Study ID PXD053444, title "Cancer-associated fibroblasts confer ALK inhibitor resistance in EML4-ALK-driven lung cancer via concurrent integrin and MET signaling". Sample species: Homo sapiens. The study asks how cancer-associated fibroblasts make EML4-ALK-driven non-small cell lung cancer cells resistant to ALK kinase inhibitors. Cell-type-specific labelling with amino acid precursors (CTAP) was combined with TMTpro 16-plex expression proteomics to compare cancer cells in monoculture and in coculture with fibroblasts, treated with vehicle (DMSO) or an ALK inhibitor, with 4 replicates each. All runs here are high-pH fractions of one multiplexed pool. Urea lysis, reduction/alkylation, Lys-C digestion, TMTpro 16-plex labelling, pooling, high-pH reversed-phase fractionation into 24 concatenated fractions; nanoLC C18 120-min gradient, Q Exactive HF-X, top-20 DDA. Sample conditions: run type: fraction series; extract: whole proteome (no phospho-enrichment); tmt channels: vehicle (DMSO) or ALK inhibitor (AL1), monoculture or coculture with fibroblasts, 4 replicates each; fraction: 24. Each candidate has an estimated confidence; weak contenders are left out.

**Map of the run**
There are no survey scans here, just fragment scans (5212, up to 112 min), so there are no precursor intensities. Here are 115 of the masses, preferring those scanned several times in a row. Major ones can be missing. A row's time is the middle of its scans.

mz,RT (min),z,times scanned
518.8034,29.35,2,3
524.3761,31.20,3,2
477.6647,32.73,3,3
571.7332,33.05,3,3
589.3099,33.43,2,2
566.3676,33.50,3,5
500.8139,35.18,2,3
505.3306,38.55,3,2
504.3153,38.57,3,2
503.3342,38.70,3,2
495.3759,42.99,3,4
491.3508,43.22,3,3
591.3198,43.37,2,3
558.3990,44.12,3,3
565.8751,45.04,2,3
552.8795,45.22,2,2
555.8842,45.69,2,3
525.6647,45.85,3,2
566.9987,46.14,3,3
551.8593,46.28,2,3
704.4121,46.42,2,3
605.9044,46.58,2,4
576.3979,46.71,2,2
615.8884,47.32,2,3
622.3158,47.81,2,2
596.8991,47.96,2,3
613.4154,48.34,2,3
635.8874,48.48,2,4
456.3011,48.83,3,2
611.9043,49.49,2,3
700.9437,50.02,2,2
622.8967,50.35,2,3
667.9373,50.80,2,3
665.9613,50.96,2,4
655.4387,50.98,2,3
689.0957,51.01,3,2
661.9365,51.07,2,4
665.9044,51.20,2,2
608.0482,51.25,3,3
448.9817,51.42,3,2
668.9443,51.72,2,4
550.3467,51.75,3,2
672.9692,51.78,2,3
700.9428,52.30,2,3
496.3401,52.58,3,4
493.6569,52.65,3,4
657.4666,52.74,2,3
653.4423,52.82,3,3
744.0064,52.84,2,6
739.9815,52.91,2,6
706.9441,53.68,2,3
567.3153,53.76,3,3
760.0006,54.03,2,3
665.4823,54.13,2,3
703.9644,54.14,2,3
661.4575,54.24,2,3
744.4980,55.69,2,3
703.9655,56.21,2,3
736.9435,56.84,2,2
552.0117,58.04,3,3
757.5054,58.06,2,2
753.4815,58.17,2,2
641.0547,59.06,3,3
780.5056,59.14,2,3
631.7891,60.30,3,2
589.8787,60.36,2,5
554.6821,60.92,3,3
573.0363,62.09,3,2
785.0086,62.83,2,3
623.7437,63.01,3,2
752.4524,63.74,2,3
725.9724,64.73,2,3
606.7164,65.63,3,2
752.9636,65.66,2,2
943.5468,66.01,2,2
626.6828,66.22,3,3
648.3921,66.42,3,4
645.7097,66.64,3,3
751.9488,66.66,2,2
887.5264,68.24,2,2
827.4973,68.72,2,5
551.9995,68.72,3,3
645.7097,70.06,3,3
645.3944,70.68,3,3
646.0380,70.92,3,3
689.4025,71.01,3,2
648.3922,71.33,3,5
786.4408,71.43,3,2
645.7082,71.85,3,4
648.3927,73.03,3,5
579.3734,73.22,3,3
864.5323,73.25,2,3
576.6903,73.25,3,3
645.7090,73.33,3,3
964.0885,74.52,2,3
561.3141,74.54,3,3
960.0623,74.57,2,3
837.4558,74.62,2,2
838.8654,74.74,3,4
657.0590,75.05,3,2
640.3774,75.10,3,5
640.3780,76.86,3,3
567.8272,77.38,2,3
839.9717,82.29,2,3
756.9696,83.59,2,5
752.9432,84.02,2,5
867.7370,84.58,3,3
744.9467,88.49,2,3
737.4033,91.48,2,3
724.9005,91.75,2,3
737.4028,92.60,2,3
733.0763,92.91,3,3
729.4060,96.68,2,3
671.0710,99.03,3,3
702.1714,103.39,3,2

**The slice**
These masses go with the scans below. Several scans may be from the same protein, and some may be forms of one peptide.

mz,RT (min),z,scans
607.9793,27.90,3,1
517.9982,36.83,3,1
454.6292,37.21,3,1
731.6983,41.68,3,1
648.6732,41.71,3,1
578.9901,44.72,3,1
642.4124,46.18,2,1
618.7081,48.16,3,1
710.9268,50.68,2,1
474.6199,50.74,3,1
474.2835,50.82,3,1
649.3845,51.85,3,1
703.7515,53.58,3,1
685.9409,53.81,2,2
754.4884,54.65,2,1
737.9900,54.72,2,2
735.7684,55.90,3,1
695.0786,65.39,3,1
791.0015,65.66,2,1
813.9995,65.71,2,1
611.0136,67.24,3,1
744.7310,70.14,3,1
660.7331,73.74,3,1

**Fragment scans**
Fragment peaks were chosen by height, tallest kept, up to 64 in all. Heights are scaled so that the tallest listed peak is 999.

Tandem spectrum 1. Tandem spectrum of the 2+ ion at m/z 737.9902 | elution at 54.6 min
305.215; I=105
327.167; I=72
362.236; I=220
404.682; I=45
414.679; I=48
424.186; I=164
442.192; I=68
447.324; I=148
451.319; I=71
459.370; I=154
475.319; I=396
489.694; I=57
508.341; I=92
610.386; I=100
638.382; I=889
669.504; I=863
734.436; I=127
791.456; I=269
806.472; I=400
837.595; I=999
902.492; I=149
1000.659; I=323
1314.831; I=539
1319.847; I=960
Peaks accounted for: none
Possible sequences: no confident match

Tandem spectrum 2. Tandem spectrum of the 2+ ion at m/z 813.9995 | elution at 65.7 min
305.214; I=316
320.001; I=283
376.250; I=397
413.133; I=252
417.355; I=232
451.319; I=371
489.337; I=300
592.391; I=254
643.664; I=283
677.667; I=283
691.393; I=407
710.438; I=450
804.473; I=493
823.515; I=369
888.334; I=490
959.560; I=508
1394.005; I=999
Peaks accounted for:
y(1): 451.32
y(4): 710.44
y(5): 823.52
b(1): 376.25
b(2): 489.34
b(4): 691.39
b(5): 804.47
whole tag: 305.21
Possible sequences:
#1 [TMTpro]-ALSDLISATK[TMTpro] (0.99)
Protein: Talin-2 (TLN2, Q9Y4G6)

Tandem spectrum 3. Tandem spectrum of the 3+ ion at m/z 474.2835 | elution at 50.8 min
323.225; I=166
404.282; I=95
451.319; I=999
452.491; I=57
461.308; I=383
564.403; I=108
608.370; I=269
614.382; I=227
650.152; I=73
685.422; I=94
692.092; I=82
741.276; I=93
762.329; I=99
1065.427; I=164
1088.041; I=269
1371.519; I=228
Peaks accounted for:
y(1): 451.32
y(2): 614.38
y(3): 685.42
b(1): 404.28
b(2): 461.31
b(3): 608.37
Possible sequences:
#1 [TMTpro]-VGFQAYK[TMTpro] (0.90)
Protein: ATP-binding cassette sub-family C member 4 (ABCC4, O15439)

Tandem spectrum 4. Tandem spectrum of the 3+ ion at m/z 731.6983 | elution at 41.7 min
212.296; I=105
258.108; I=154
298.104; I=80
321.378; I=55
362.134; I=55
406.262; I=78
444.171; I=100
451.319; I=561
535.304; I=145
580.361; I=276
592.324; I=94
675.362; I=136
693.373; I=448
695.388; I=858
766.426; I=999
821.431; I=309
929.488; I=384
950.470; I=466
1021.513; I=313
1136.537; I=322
Peaks accounted for:
y(1): 451.32
y(2): 580.36
y(3): 695.39
y(4): 766.43
y(5): 929.49
b(1): 406.26
b(2): 535.30
b(3): 592.32
b(4): 693.37
b(5): 821.43
b(6): 950.47
b(7): 1021.51
b(8): 1136.54
b(4)-H2O: 675.36
int(QE): 258.11
int(QEAD): 444.17
Possible sequences:
#1 [TMTpro]-TEGTQEADQYADEK[TMTpro] (0.99)
Protein: A-kinase anchor protein 12 (AKAP12, Q02952)

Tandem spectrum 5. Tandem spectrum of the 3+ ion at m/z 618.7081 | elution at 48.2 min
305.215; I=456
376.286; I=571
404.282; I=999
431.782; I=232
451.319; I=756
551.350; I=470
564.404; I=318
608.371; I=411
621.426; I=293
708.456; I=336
Peaks accounted for:
y(1): 451.32
y(2): 564.40
y(3): 621.43
y(4): 708.46
b(1): 404.28
b(2): 551.35
b(3): 608.37
a(1): 376.29
whole tag: 305.22
Possible sequences:
#1 [TMTpro]-VFGPGVERSGLK[TMTpro] (0.99)
Protein: Filamin-B (FLNB, O75369)

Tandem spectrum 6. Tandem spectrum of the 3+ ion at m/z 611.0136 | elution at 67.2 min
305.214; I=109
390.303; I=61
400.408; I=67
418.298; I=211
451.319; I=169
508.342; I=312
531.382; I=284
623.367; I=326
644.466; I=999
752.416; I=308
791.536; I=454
Peaks accounted for:
y(1): 451.32
y(2): 508.34
y(3): 623.37
y(4): 752.42
b(1): 418.30
b(2): 531.38
b(3): 644.47
b(4): 791.54
a(1): 390.30
whole tag: 305.21
Possible sequences:
#1 [TMTpro]-LLLFC[Carbamidomethyl]QEDGK[TMTpro] (0.99)
Protein: Tripartite motif-containing protein 5 (TRIM5, Q9C035)

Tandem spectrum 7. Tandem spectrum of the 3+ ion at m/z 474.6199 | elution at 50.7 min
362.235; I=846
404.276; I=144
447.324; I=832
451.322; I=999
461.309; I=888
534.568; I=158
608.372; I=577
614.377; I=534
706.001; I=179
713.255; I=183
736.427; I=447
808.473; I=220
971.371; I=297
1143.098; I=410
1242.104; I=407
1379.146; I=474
Peaks accounted for:
y(1): 451.32
y(2): 614.38
b(1): 404.28
b(2): 461.31
b(3): 608.37
b(4): 736.43
Possible sequences:
#1 [TMTpro]-VGFQAYK[TMTpro] picked at isotope +1 (0.99)
Protein: ATP-binding cassette sub-family C member 4 (ABCC4, O15439)

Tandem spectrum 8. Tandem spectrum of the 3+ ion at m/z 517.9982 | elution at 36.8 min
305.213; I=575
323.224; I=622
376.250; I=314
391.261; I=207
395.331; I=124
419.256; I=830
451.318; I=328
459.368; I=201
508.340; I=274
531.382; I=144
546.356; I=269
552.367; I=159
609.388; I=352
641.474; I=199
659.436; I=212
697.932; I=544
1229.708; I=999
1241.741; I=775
Peaks accounted for:
y(1): 451.32
y(2): 508.34
y(3): 609.39
b(1): 376.25
b(3): 546.36
b(4): 659.44
whole tag: 305.21
Possible sequences:
#1 [TMTpro]-AIGLQRTGK[TMTpro] (0.95)
Protein: N-alpha-acetyltransferase 25, NatB auxiliary subunit (NAA25, Q14CX7)

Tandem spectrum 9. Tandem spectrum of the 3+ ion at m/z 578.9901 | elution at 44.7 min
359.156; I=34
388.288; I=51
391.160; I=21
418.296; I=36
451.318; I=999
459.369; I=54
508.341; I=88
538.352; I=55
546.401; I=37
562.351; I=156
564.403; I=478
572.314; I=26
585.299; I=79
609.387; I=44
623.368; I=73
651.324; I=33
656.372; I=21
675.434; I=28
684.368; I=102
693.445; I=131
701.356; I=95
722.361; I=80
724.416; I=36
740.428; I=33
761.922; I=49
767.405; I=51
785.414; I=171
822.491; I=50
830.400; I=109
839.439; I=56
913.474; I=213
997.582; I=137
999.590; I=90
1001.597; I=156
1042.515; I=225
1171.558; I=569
Peaks accounted for:
y(1): 451.32
y(2): 564.40
y(3): 693.45
y(4): 822.49
y(10)²⁺: 761.92
b(5): 585.30
b(6): 684.37
b(7): 785.41
b(8): 913.47
b(9): 1042.52
b(10): 1171.56
y(3)-H2O: 675.43
b(7)-H2O: 767.41
a(6): 656.37
int(TQE): 359.16
Possible sequences:
#1 [Acetyl]-AVESRVTQEEIK[TMTpro] (0.99)
Protein: Histone deacetylase complex subunit SAP18 (SAP18, O00422)

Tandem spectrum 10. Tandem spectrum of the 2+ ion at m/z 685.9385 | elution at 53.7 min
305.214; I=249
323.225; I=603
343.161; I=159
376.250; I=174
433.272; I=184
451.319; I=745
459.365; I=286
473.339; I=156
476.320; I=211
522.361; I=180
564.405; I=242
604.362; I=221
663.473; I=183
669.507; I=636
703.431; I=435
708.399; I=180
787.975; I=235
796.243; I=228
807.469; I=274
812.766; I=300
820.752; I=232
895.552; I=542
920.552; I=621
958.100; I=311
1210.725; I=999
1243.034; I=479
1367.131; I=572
Peaks accounted for:
y(1): 451.32
y(2): 564.41
y(3): 663.47
b(2): 433.27
b(5): 708.40
b(6): 807.47
b(7): 920.55
whole tag: 305.21
Possible sequences:
#1 [TMTpro]-GAFGAVIK[TMTpro] (0.95)
Protein: eIF-2-alpha kinase GCN2 (EIF2AK4, Q9P2K8)

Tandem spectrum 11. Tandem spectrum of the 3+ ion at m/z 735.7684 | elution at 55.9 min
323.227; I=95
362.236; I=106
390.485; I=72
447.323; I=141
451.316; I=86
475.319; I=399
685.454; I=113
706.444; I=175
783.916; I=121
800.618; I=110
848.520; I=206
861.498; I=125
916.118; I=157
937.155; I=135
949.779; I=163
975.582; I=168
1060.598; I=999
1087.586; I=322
Peaks accounted for:
y(1): 451.32
y(4): 706.44
b(1): 362.24
b(2): 475.32
b(4): 685.45
b(5): 848.52
b(7): 1060.60
a(2): 447.32
Possible sequences:
#1 [TMTpro]-GLPLYPDPSRVPGTK[TMTpro] (0.99)
Protein: Uncharacterized protein FLJ45252 (Q6ZSR9)

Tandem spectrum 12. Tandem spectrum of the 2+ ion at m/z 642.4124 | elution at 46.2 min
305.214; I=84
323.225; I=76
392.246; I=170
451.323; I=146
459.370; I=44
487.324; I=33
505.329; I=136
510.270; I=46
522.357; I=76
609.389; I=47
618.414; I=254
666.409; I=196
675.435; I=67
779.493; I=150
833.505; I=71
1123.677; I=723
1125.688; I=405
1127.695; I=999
Peaks accounted for:
y(1): 451.32
y(2): 522.36
y(3): 609.39
y(4): 666.41
y(5): 779.49
b(2): 505.33
b(3): 618.41
b(4): 675.44
b(6): 833.51
b(2)-H2O: 487.32
whole tag: 305.21
Possible sequences:
#1 [TMTpro]-ISIGSAK[TMTpro] (0.85)
#2 [TMTpro]-SIIGSAK[TMTpro] (0.10)
Protein: Uncharacterized protein C2orf42 (C2orf42, Q9NWW7)

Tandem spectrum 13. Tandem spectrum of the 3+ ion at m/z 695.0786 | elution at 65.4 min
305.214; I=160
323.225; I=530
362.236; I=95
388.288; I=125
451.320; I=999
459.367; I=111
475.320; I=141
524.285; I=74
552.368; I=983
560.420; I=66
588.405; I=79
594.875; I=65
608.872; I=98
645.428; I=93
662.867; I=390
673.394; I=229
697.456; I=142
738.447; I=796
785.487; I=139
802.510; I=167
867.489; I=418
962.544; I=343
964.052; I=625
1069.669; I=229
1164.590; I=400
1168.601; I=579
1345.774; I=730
Peaks accounted for:
y(1): 451.32
y(2): 552.37
y(3): 738.45
y(4): 867.49
b(4): 802.51
b(7): 1069.67
b(8)²⁺: 608.87
b(9): 1345.77
b(9)²⁺: 673.39
b(4)-NH3: 785.49
whole tag: 305.21
Possible sequences:
#1 [TMTpro]-IRVEPGLFEWTK[TMTpro] (0.80)
#2 [TMTpro]-IRVEPGIFEWTK[TMTpro] (0.15)
Protein: Ubiquitin-associated and SH3 domain-containing protein B (UBASH3B, Q8TF42) (or a close relative)

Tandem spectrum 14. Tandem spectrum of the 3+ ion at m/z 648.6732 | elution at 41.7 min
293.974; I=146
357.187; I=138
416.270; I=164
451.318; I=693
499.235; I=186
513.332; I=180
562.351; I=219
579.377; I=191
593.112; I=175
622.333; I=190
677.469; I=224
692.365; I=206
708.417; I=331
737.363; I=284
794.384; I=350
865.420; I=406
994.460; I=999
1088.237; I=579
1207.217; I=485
Peaks accounted for:
y(1): 451.32
y(2): 579.38
y(3): 708.42
b(3): 622.33
b(4): 737.36
b(5): 794.38
b(6): 865.42
b(7): 994.46
y(2)-NH3: 562.35
Possible sequences:
#1 [TMTpro]-STEDGAELEEQK[TMTpro] (0.99)
Protein: Protein AHNAK2 (AHNAK2, Q8IVF2)

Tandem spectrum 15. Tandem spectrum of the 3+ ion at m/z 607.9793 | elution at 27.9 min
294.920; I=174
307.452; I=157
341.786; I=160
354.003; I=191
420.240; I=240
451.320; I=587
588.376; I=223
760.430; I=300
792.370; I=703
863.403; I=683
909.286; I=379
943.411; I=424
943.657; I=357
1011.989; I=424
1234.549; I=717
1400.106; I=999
Peaks accounted for:
y(1): 451.32
y(2): 588.38
y(4): 760.43
b(1): 420.24
b(5): 792.37
b(6): 863.40
b(11): 1234.55
Possible sequences:
#1 [TMTpro]-DEGEGAAGAGDHK[TMTpro] (0.99)
Protein: A-kinase anchor protein 12 (AKAP12, Q02952)

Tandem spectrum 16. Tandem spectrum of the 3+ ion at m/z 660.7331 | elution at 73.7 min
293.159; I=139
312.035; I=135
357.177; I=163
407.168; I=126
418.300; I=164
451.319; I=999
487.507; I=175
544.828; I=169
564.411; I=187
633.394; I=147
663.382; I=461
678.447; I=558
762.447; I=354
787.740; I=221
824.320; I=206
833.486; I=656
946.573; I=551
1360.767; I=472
Peaks accounted for:
y(1): 451.32
y(2): 564.41
y(3): 678.45
b(1): 418.30
b(3): 663.38
b(4): 762.45
b(5): 833.49
b(6): 946.57
int(INE): 357.18
Possible sequences:
#1 [TMTpro]-LMNVAINELNIK[TMTpro] (0.99)
Protein: A-kinase anchor protein 9 (AKAP9, Q99996)

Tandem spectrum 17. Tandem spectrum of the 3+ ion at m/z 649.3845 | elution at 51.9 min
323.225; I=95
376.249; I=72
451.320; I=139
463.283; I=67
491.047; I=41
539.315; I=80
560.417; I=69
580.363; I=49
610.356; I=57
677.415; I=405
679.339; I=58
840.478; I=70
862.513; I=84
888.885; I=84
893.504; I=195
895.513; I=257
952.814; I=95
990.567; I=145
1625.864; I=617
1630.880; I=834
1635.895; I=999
Peaks accounted for:
y(1): 451.32
y(2): 580.36
y(3): 677.42
y(4): 840.48
b(1): 376.25
b(2): 463.28
b(3): 610.36
b(5)-NH3: 862.51
b(7)-NH3: 990.57
Possible sequences:
#1 [TMTpro]-ASFLRAGVYPEK[TMTpro] (0.99)
Protein: Dynamin-2 (DNM2, P50570)

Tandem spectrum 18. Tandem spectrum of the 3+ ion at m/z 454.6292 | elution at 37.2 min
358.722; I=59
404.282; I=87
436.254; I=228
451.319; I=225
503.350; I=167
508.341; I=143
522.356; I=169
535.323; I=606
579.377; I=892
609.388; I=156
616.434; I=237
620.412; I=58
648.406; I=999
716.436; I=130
Peaks accounted for:
y(1): 451.32
y(2): 508.34
y(3): 609.39
b(1): 404.28
b(2): 503.35
b(3): 616.43
Possible sequences:
#1 [TMTpro]-VVLHTGK[TMTpro] (0.99)
Protein: Huntingtin-interacting protein 1-related protein (HIP1R, O75146)

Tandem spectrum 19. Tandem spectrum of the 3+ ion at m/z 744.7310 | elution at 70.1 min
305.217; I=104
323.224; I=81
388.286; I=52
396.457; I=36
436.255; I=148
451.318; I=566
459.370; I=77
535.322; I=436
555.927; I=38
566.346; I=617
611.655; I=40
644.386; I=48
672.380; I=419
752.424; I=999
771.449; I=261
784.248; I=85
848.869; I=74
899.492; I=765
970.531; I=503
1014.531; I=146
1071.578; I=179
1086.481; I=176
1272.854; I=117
Peaks accounted for:
y(1): 451.32
y(2): 566.35
y(3): 752.42
y(5): 970.53
y(6): 1071.58
b(1): 436.26
b(2): 535.32
b(3): 672.38
b(4): 771.45
b(6): 1014.53
a(3): 644.39
Possible sequences:
#1 [TMTpro]-MVHVQDFTAFWDK[TMTpro] (0.99)
Protein: ATP-binding cassette sub-family C member 4 (ABCC4, O15439)

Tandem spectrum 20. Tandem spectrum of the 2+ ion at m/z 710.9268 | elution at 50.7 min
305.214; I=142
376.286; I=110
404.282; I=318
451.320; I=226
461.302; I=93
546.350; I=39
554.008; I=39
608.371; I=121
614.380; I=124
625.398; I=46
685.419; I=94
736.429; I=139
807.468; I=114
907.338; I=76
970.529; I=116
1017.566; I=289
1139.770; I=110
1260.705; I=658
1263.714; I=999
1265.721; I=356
Same neutral mass as scan 3, at another charge and at about the same time. Shared peaks include that scan's b(1), b(2), b(3), y(1), y(2) and y(3).
Peaks accounted for:
y(1): 451.32
y(2): 614.38
y(3): 685.42
y(6): 1017.57
b(1): 404.28
b(2): 461.30
b(3): 608.37
b(4): 736.43
b(5): 807.47
b(6): 970.53
a(1): 376.29
whole tag: 305.21
Possible sequences:
#1 [TMTpro]-VGFQAYK[TMTpro] (0.99)
Protein: ATP-binding cassette sub-family C member 4 (ABCC4, O15439)

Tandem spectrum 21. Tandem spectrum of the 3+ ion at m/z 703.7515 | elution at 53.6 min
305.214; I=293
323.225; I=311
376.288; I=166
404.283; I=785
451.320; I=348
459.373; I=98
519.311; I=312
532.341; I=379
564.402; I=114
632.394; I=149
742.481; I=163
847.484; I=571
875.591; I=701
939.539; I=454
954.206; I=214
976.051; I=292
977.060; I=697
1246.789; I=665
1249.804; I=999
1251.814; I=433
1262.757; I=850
Peaks accounted for:
y(1): 451.32
y(5): 939.54
y(8): 1262.76
b(1): 404.28
b(2): 519.31
b(3): 632.39
b(5): 847.48
a(1): 376.29
whole tag: 305.21
Possible sequences:
#1 [TMTpro]-VDLSQPLIATC[Carbamidomethyl]RK[TMTpro] (0.99)
Protein: Thiosulfate sulfurtransferase (TST, Q16762)

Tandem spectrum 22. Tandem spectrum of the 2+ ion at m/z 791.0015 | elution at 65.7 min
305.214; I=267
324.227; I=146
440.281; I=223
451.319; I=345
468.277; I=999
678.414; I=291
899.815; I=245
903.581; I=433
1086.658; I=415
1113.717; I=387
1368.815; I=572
Peaks accounted for:
y(1): 451.32
y(5): 903.58
y(7): 1113.72
b(1): 468.28
b(3): 678.41
a(1): 440.28
int(LPL): 324.23
whole tag: 305.21
Possible sequences:
#1 [TMTpro]-YPLPLIEK[TMTpro] (0.90)
Protein: NADH-cytochrome b5 reductase 2 (CYB5R2, Q6BCY4)

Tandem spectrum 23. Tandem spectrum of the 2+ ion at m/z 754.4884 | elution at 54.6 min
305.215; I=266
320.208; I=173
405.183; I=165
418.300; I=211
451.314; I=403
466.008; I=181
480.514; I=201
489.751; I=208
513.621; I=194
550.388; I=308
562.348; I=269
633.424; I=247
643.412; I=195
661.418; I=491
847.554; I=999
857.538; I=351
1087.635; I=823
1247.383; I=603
Peaks accounted for:
y(1): 451.31
y(2): 550.39
y(5): 847.55
b(1): 418.30
b(3): 562.35
b(4): 661.42
b(6): 857.54
y(3)-H2O: 633.42
b(4)-H2O: 643.41
whole tag: 305.22
Possible sequences:
#1 [TMTpro]-LGSVPVTVK[TMTpro] (0.99)
Protein: TRPM8 channel-associated factor 1 (TCAF1, Q9Y4C2)

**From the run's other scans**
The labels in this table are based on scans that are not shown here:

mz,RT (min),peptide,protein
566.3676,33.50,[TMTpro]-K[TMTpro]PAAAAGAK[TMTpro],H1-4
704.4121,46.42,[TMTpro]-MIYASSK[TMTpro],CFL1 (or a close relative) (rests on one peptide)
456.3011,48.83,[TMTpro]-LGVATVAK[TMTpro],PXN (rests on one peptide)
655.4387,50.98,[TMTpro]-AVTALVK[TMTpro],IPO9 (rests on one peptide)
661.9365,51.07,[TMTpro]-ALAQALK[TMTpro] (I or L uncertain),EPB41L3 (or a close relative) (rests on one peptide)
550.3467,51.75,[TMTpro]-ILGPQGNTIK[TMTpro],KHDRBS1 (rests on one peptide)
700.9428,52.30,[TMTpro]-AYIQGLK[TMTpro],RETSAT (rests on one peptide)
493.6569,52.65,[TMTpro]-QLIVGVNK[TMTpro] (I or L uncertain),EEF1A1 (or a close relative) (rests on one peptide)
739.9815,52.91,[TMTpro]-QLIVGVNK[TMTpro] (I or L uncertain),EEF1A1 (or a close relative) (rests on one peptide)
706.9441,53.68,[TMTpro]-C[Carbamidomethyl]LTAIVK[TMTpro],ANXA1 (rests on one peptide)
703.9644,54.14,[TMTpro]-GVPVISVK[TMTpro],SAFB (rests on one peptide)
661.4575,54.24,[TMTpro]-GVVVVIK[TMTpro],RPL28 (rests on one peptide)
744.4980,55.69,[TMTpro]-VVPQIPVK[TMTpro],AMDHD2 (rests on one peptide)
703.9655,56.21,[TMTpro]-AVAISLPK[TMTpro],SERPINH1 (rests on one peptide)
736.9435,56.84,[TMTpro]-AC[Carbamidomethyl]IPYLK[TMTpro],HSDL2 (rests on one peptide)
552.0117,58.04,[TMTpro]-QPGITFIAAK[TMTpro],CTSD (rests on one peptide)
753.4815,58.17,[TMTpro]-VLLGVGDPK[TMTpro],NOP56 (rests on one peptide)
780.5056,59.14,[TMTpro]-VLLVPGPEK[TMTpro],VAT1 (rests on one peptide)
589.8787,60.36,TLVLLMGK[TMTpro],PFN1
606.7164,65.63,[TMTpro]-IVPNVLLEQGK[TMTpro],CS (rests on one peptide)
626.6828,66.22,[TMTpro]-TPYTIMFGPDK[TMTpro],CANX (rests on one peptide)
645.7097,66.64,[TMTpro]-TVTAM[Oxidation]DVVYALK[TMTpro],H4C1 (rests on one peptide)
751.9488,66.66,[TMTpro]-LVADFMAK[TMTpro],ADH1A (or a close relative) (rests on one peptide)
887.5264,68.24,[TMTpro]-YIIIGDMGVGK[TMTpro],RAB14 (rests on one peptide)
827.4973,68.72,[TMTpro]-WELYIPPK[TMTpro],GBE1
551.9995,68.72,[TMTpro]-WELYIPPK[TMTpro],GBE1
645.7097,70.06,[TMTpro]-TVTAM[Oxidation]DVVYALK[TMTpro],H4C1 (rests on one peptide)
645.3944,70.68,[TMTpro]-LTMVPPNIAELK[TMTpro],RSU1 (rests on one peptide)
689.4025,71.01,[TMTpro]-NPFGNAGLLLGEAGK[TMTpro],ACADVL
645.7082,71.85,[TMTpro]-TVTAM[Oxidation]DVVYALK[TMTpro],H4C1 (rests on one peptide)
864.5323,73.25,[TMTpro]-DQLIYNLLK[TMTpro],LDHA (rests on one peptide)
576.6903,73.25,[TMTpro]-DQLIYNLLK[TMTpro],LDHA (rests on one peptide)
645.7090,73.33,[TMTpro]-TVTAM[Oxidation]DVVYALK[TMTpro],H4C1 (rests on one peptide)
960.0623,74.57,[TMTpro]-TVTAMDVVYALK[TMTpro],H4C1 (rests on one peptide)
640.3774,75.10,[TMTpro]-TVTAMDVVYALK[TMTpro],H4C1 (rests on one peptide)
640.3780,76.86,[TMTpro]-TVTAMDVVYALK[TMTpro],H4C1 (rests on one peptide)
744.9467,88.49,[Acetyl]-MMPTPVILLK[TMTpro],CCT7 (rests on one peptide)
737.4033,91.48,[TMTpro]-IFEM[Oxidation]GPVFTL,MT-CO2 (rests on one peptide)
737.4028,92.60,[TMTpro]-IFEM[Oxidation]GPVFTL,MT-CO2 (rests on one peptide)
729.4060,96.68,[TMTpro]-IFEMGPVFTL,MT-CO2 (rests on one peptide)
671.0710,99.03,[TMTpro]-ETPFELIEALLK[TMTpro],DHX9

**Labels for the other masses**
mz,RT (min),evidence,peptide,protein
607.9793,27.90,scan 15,[TMTpro]-DEGEGAAGAGDHK[TMTpro],AKAP12
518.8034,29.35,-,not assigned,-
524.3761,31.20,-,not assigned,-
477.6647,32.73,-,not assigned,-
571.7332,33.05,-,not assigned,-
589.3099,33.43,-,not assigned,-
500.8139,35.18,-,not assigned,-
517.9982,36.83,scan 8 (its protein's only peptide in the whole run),[TMTpro]-AIGLQRTGK[TMTpro],NAA25 (rests on one peptide)
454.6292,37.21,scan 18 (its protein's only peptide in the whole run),[TMTpro]-VVLHTGK[TMTpro],HIP1R (rests on one peptide)
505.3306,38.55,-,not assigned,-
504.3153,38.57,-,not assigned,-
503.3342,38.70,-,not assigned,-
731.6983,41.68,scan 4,[TMTpro]-TEGTQEADQYADEK[TMTpro],AKAP12
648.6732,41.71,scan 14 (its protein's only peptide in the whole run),[TMTpro]-STEDGAELEEQK[TMTpro],AHNAK2 (rests on one peptide)
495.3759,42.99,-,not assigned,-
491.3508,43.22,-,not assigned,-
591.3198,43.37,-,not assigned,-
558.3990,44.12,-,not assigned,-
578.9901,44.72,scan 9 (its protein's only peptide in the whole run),[Acetyl]-AVESRVTQEEIK[TMTpro],SAP18 (rests on one peptide)
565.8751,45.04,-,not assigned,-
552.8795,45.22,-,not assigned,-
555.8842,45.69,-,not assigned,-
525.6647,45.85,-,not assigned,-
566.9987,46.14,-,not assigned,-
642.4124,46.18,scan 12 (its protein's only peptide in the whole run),[TMTpro]-ISIGSAK[TMTpro],C2orf42 (rests on one peptide)
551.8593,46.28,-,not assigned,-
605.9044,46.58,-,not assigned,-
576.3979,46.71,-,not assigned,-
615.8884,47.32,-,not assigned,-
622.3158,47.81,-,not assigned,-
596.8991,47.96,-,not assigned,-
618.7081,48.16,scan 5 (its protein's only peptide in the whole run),[TMTpro]-VFGPGVERSGLK[TMTpro],FLNB (rests on one peptide)
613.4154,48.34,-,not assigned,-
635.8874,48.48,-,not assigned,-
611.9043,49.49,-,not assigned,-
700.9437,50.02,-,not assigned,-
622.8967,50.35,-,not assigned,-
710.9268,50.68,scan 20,[TMTpro]-VGFQAYK[TMTpro],ABCC4
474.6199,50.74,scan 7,[TMTpro]-VGFQAYK[TMTpro] picked at isotope +1,ABCC4
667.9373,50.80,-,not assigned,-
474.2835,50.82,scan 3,[TMTpro]-VGFQAYK[TMTpro],ABCC4
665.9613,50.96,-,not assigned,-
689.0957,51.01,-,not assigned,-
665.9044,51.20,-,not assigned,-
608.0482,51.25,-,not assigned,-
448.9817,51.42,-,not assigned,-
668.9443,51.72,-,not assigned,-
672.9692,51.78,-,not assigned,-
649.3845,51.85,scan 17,[TMTpro]-ASFLRAGVYPEK[TMTpro],DNM2
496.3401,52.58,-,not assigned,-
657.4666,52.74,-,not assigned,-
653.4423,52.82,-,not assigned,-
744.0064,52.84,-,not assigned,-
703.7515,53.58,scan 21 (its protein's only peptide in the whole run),[TMTpro]-VDLSQPLIATC[Carbamidomethyl]RK[TMTpro],TST (rests on one peptide)
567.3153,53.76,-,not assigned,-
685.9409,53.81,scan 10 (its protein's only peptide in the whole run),[TMTpro]-GAFGAVIK[TMTpro],EIF2AK4 (rests on one peptide)
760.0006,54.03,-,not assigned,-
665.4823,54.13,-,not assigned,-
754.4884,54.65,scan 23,[TMTpro]-LGSVPVTVK[TMTpro],TCAF1
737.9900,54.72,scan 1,not assigned,-
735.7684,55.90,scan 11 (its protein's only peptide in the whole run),[TMTpro]-GLPLYPDPSRVPGTK[TMTpro],Uncharacterized protein FLJ45252 (Q6ZSR9) (rests on one peptide)
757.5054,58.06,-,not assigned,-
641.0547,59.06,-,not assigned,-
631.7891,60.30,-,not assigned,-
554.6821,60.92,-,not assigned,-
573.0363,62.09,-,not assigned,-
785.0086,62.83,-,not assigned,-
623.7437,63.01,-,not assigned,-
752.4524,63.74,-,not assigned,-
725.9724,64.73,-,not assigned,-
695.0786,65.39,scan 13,[TMTpro]-IRVEPGLFEWTK[TMTpro] (I or L uncertain),UBASH3B (or a close relative)
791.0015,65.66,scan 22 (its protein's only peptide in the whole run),[TMTpro]-YPLPLIEK[TMTpro],CYB5R2 (rests on one peptide)
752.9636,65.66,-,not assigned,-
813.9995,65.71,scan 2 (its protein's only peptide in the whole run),[TMTpro]-ALSDLISATK[TMTpro],TLN2 (rests on one peptide)
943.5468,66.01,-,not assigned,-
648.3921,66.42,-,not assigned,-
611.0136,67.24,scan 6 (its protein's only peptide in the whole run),[TMTpro]-LLLFC[Carbamidomethyl]QEDGK[TMTpro],TRIM5 (rests on one peptide)
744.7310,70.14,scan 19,[TMTpro]-MVHVQDFTAFWDK[TMTpro],ABCC4
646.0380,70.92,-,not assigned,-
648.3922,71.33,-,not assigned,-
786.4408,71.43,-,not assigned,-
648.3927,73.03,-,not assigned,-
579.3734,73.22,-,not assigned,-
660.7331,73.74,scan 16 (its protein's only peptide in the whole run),[TMTpro]-LMNVAINELNIK[TMTpro],AKAP9 (rests on one peptide)
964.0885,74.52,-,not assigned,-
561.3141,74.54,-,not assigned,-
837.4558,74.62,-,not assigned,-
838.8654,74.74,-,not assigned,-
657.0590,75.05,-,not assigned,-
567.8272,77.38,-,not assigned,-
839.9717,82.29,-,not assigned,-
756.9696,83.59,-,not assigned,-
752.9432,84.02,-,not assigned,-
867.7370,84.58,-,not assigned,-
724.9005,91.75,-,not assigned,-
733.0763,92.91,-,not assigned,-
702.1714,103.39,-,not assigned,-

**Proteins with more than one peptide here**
- Scans 3, 7, 19 and 20: 2 peptides of ATP-binding cassette sub-family C member 4 (ABCC4, O15439). These scans cover residues 409-421 and 696-702 of its 1325 residues.
- Scans 4 and 15: 2 peptides of A-kinase anchor protein 12 (AKAP12, Q02952). These scans cover residues 204-216 and 1261-1274 of its 1782 residues.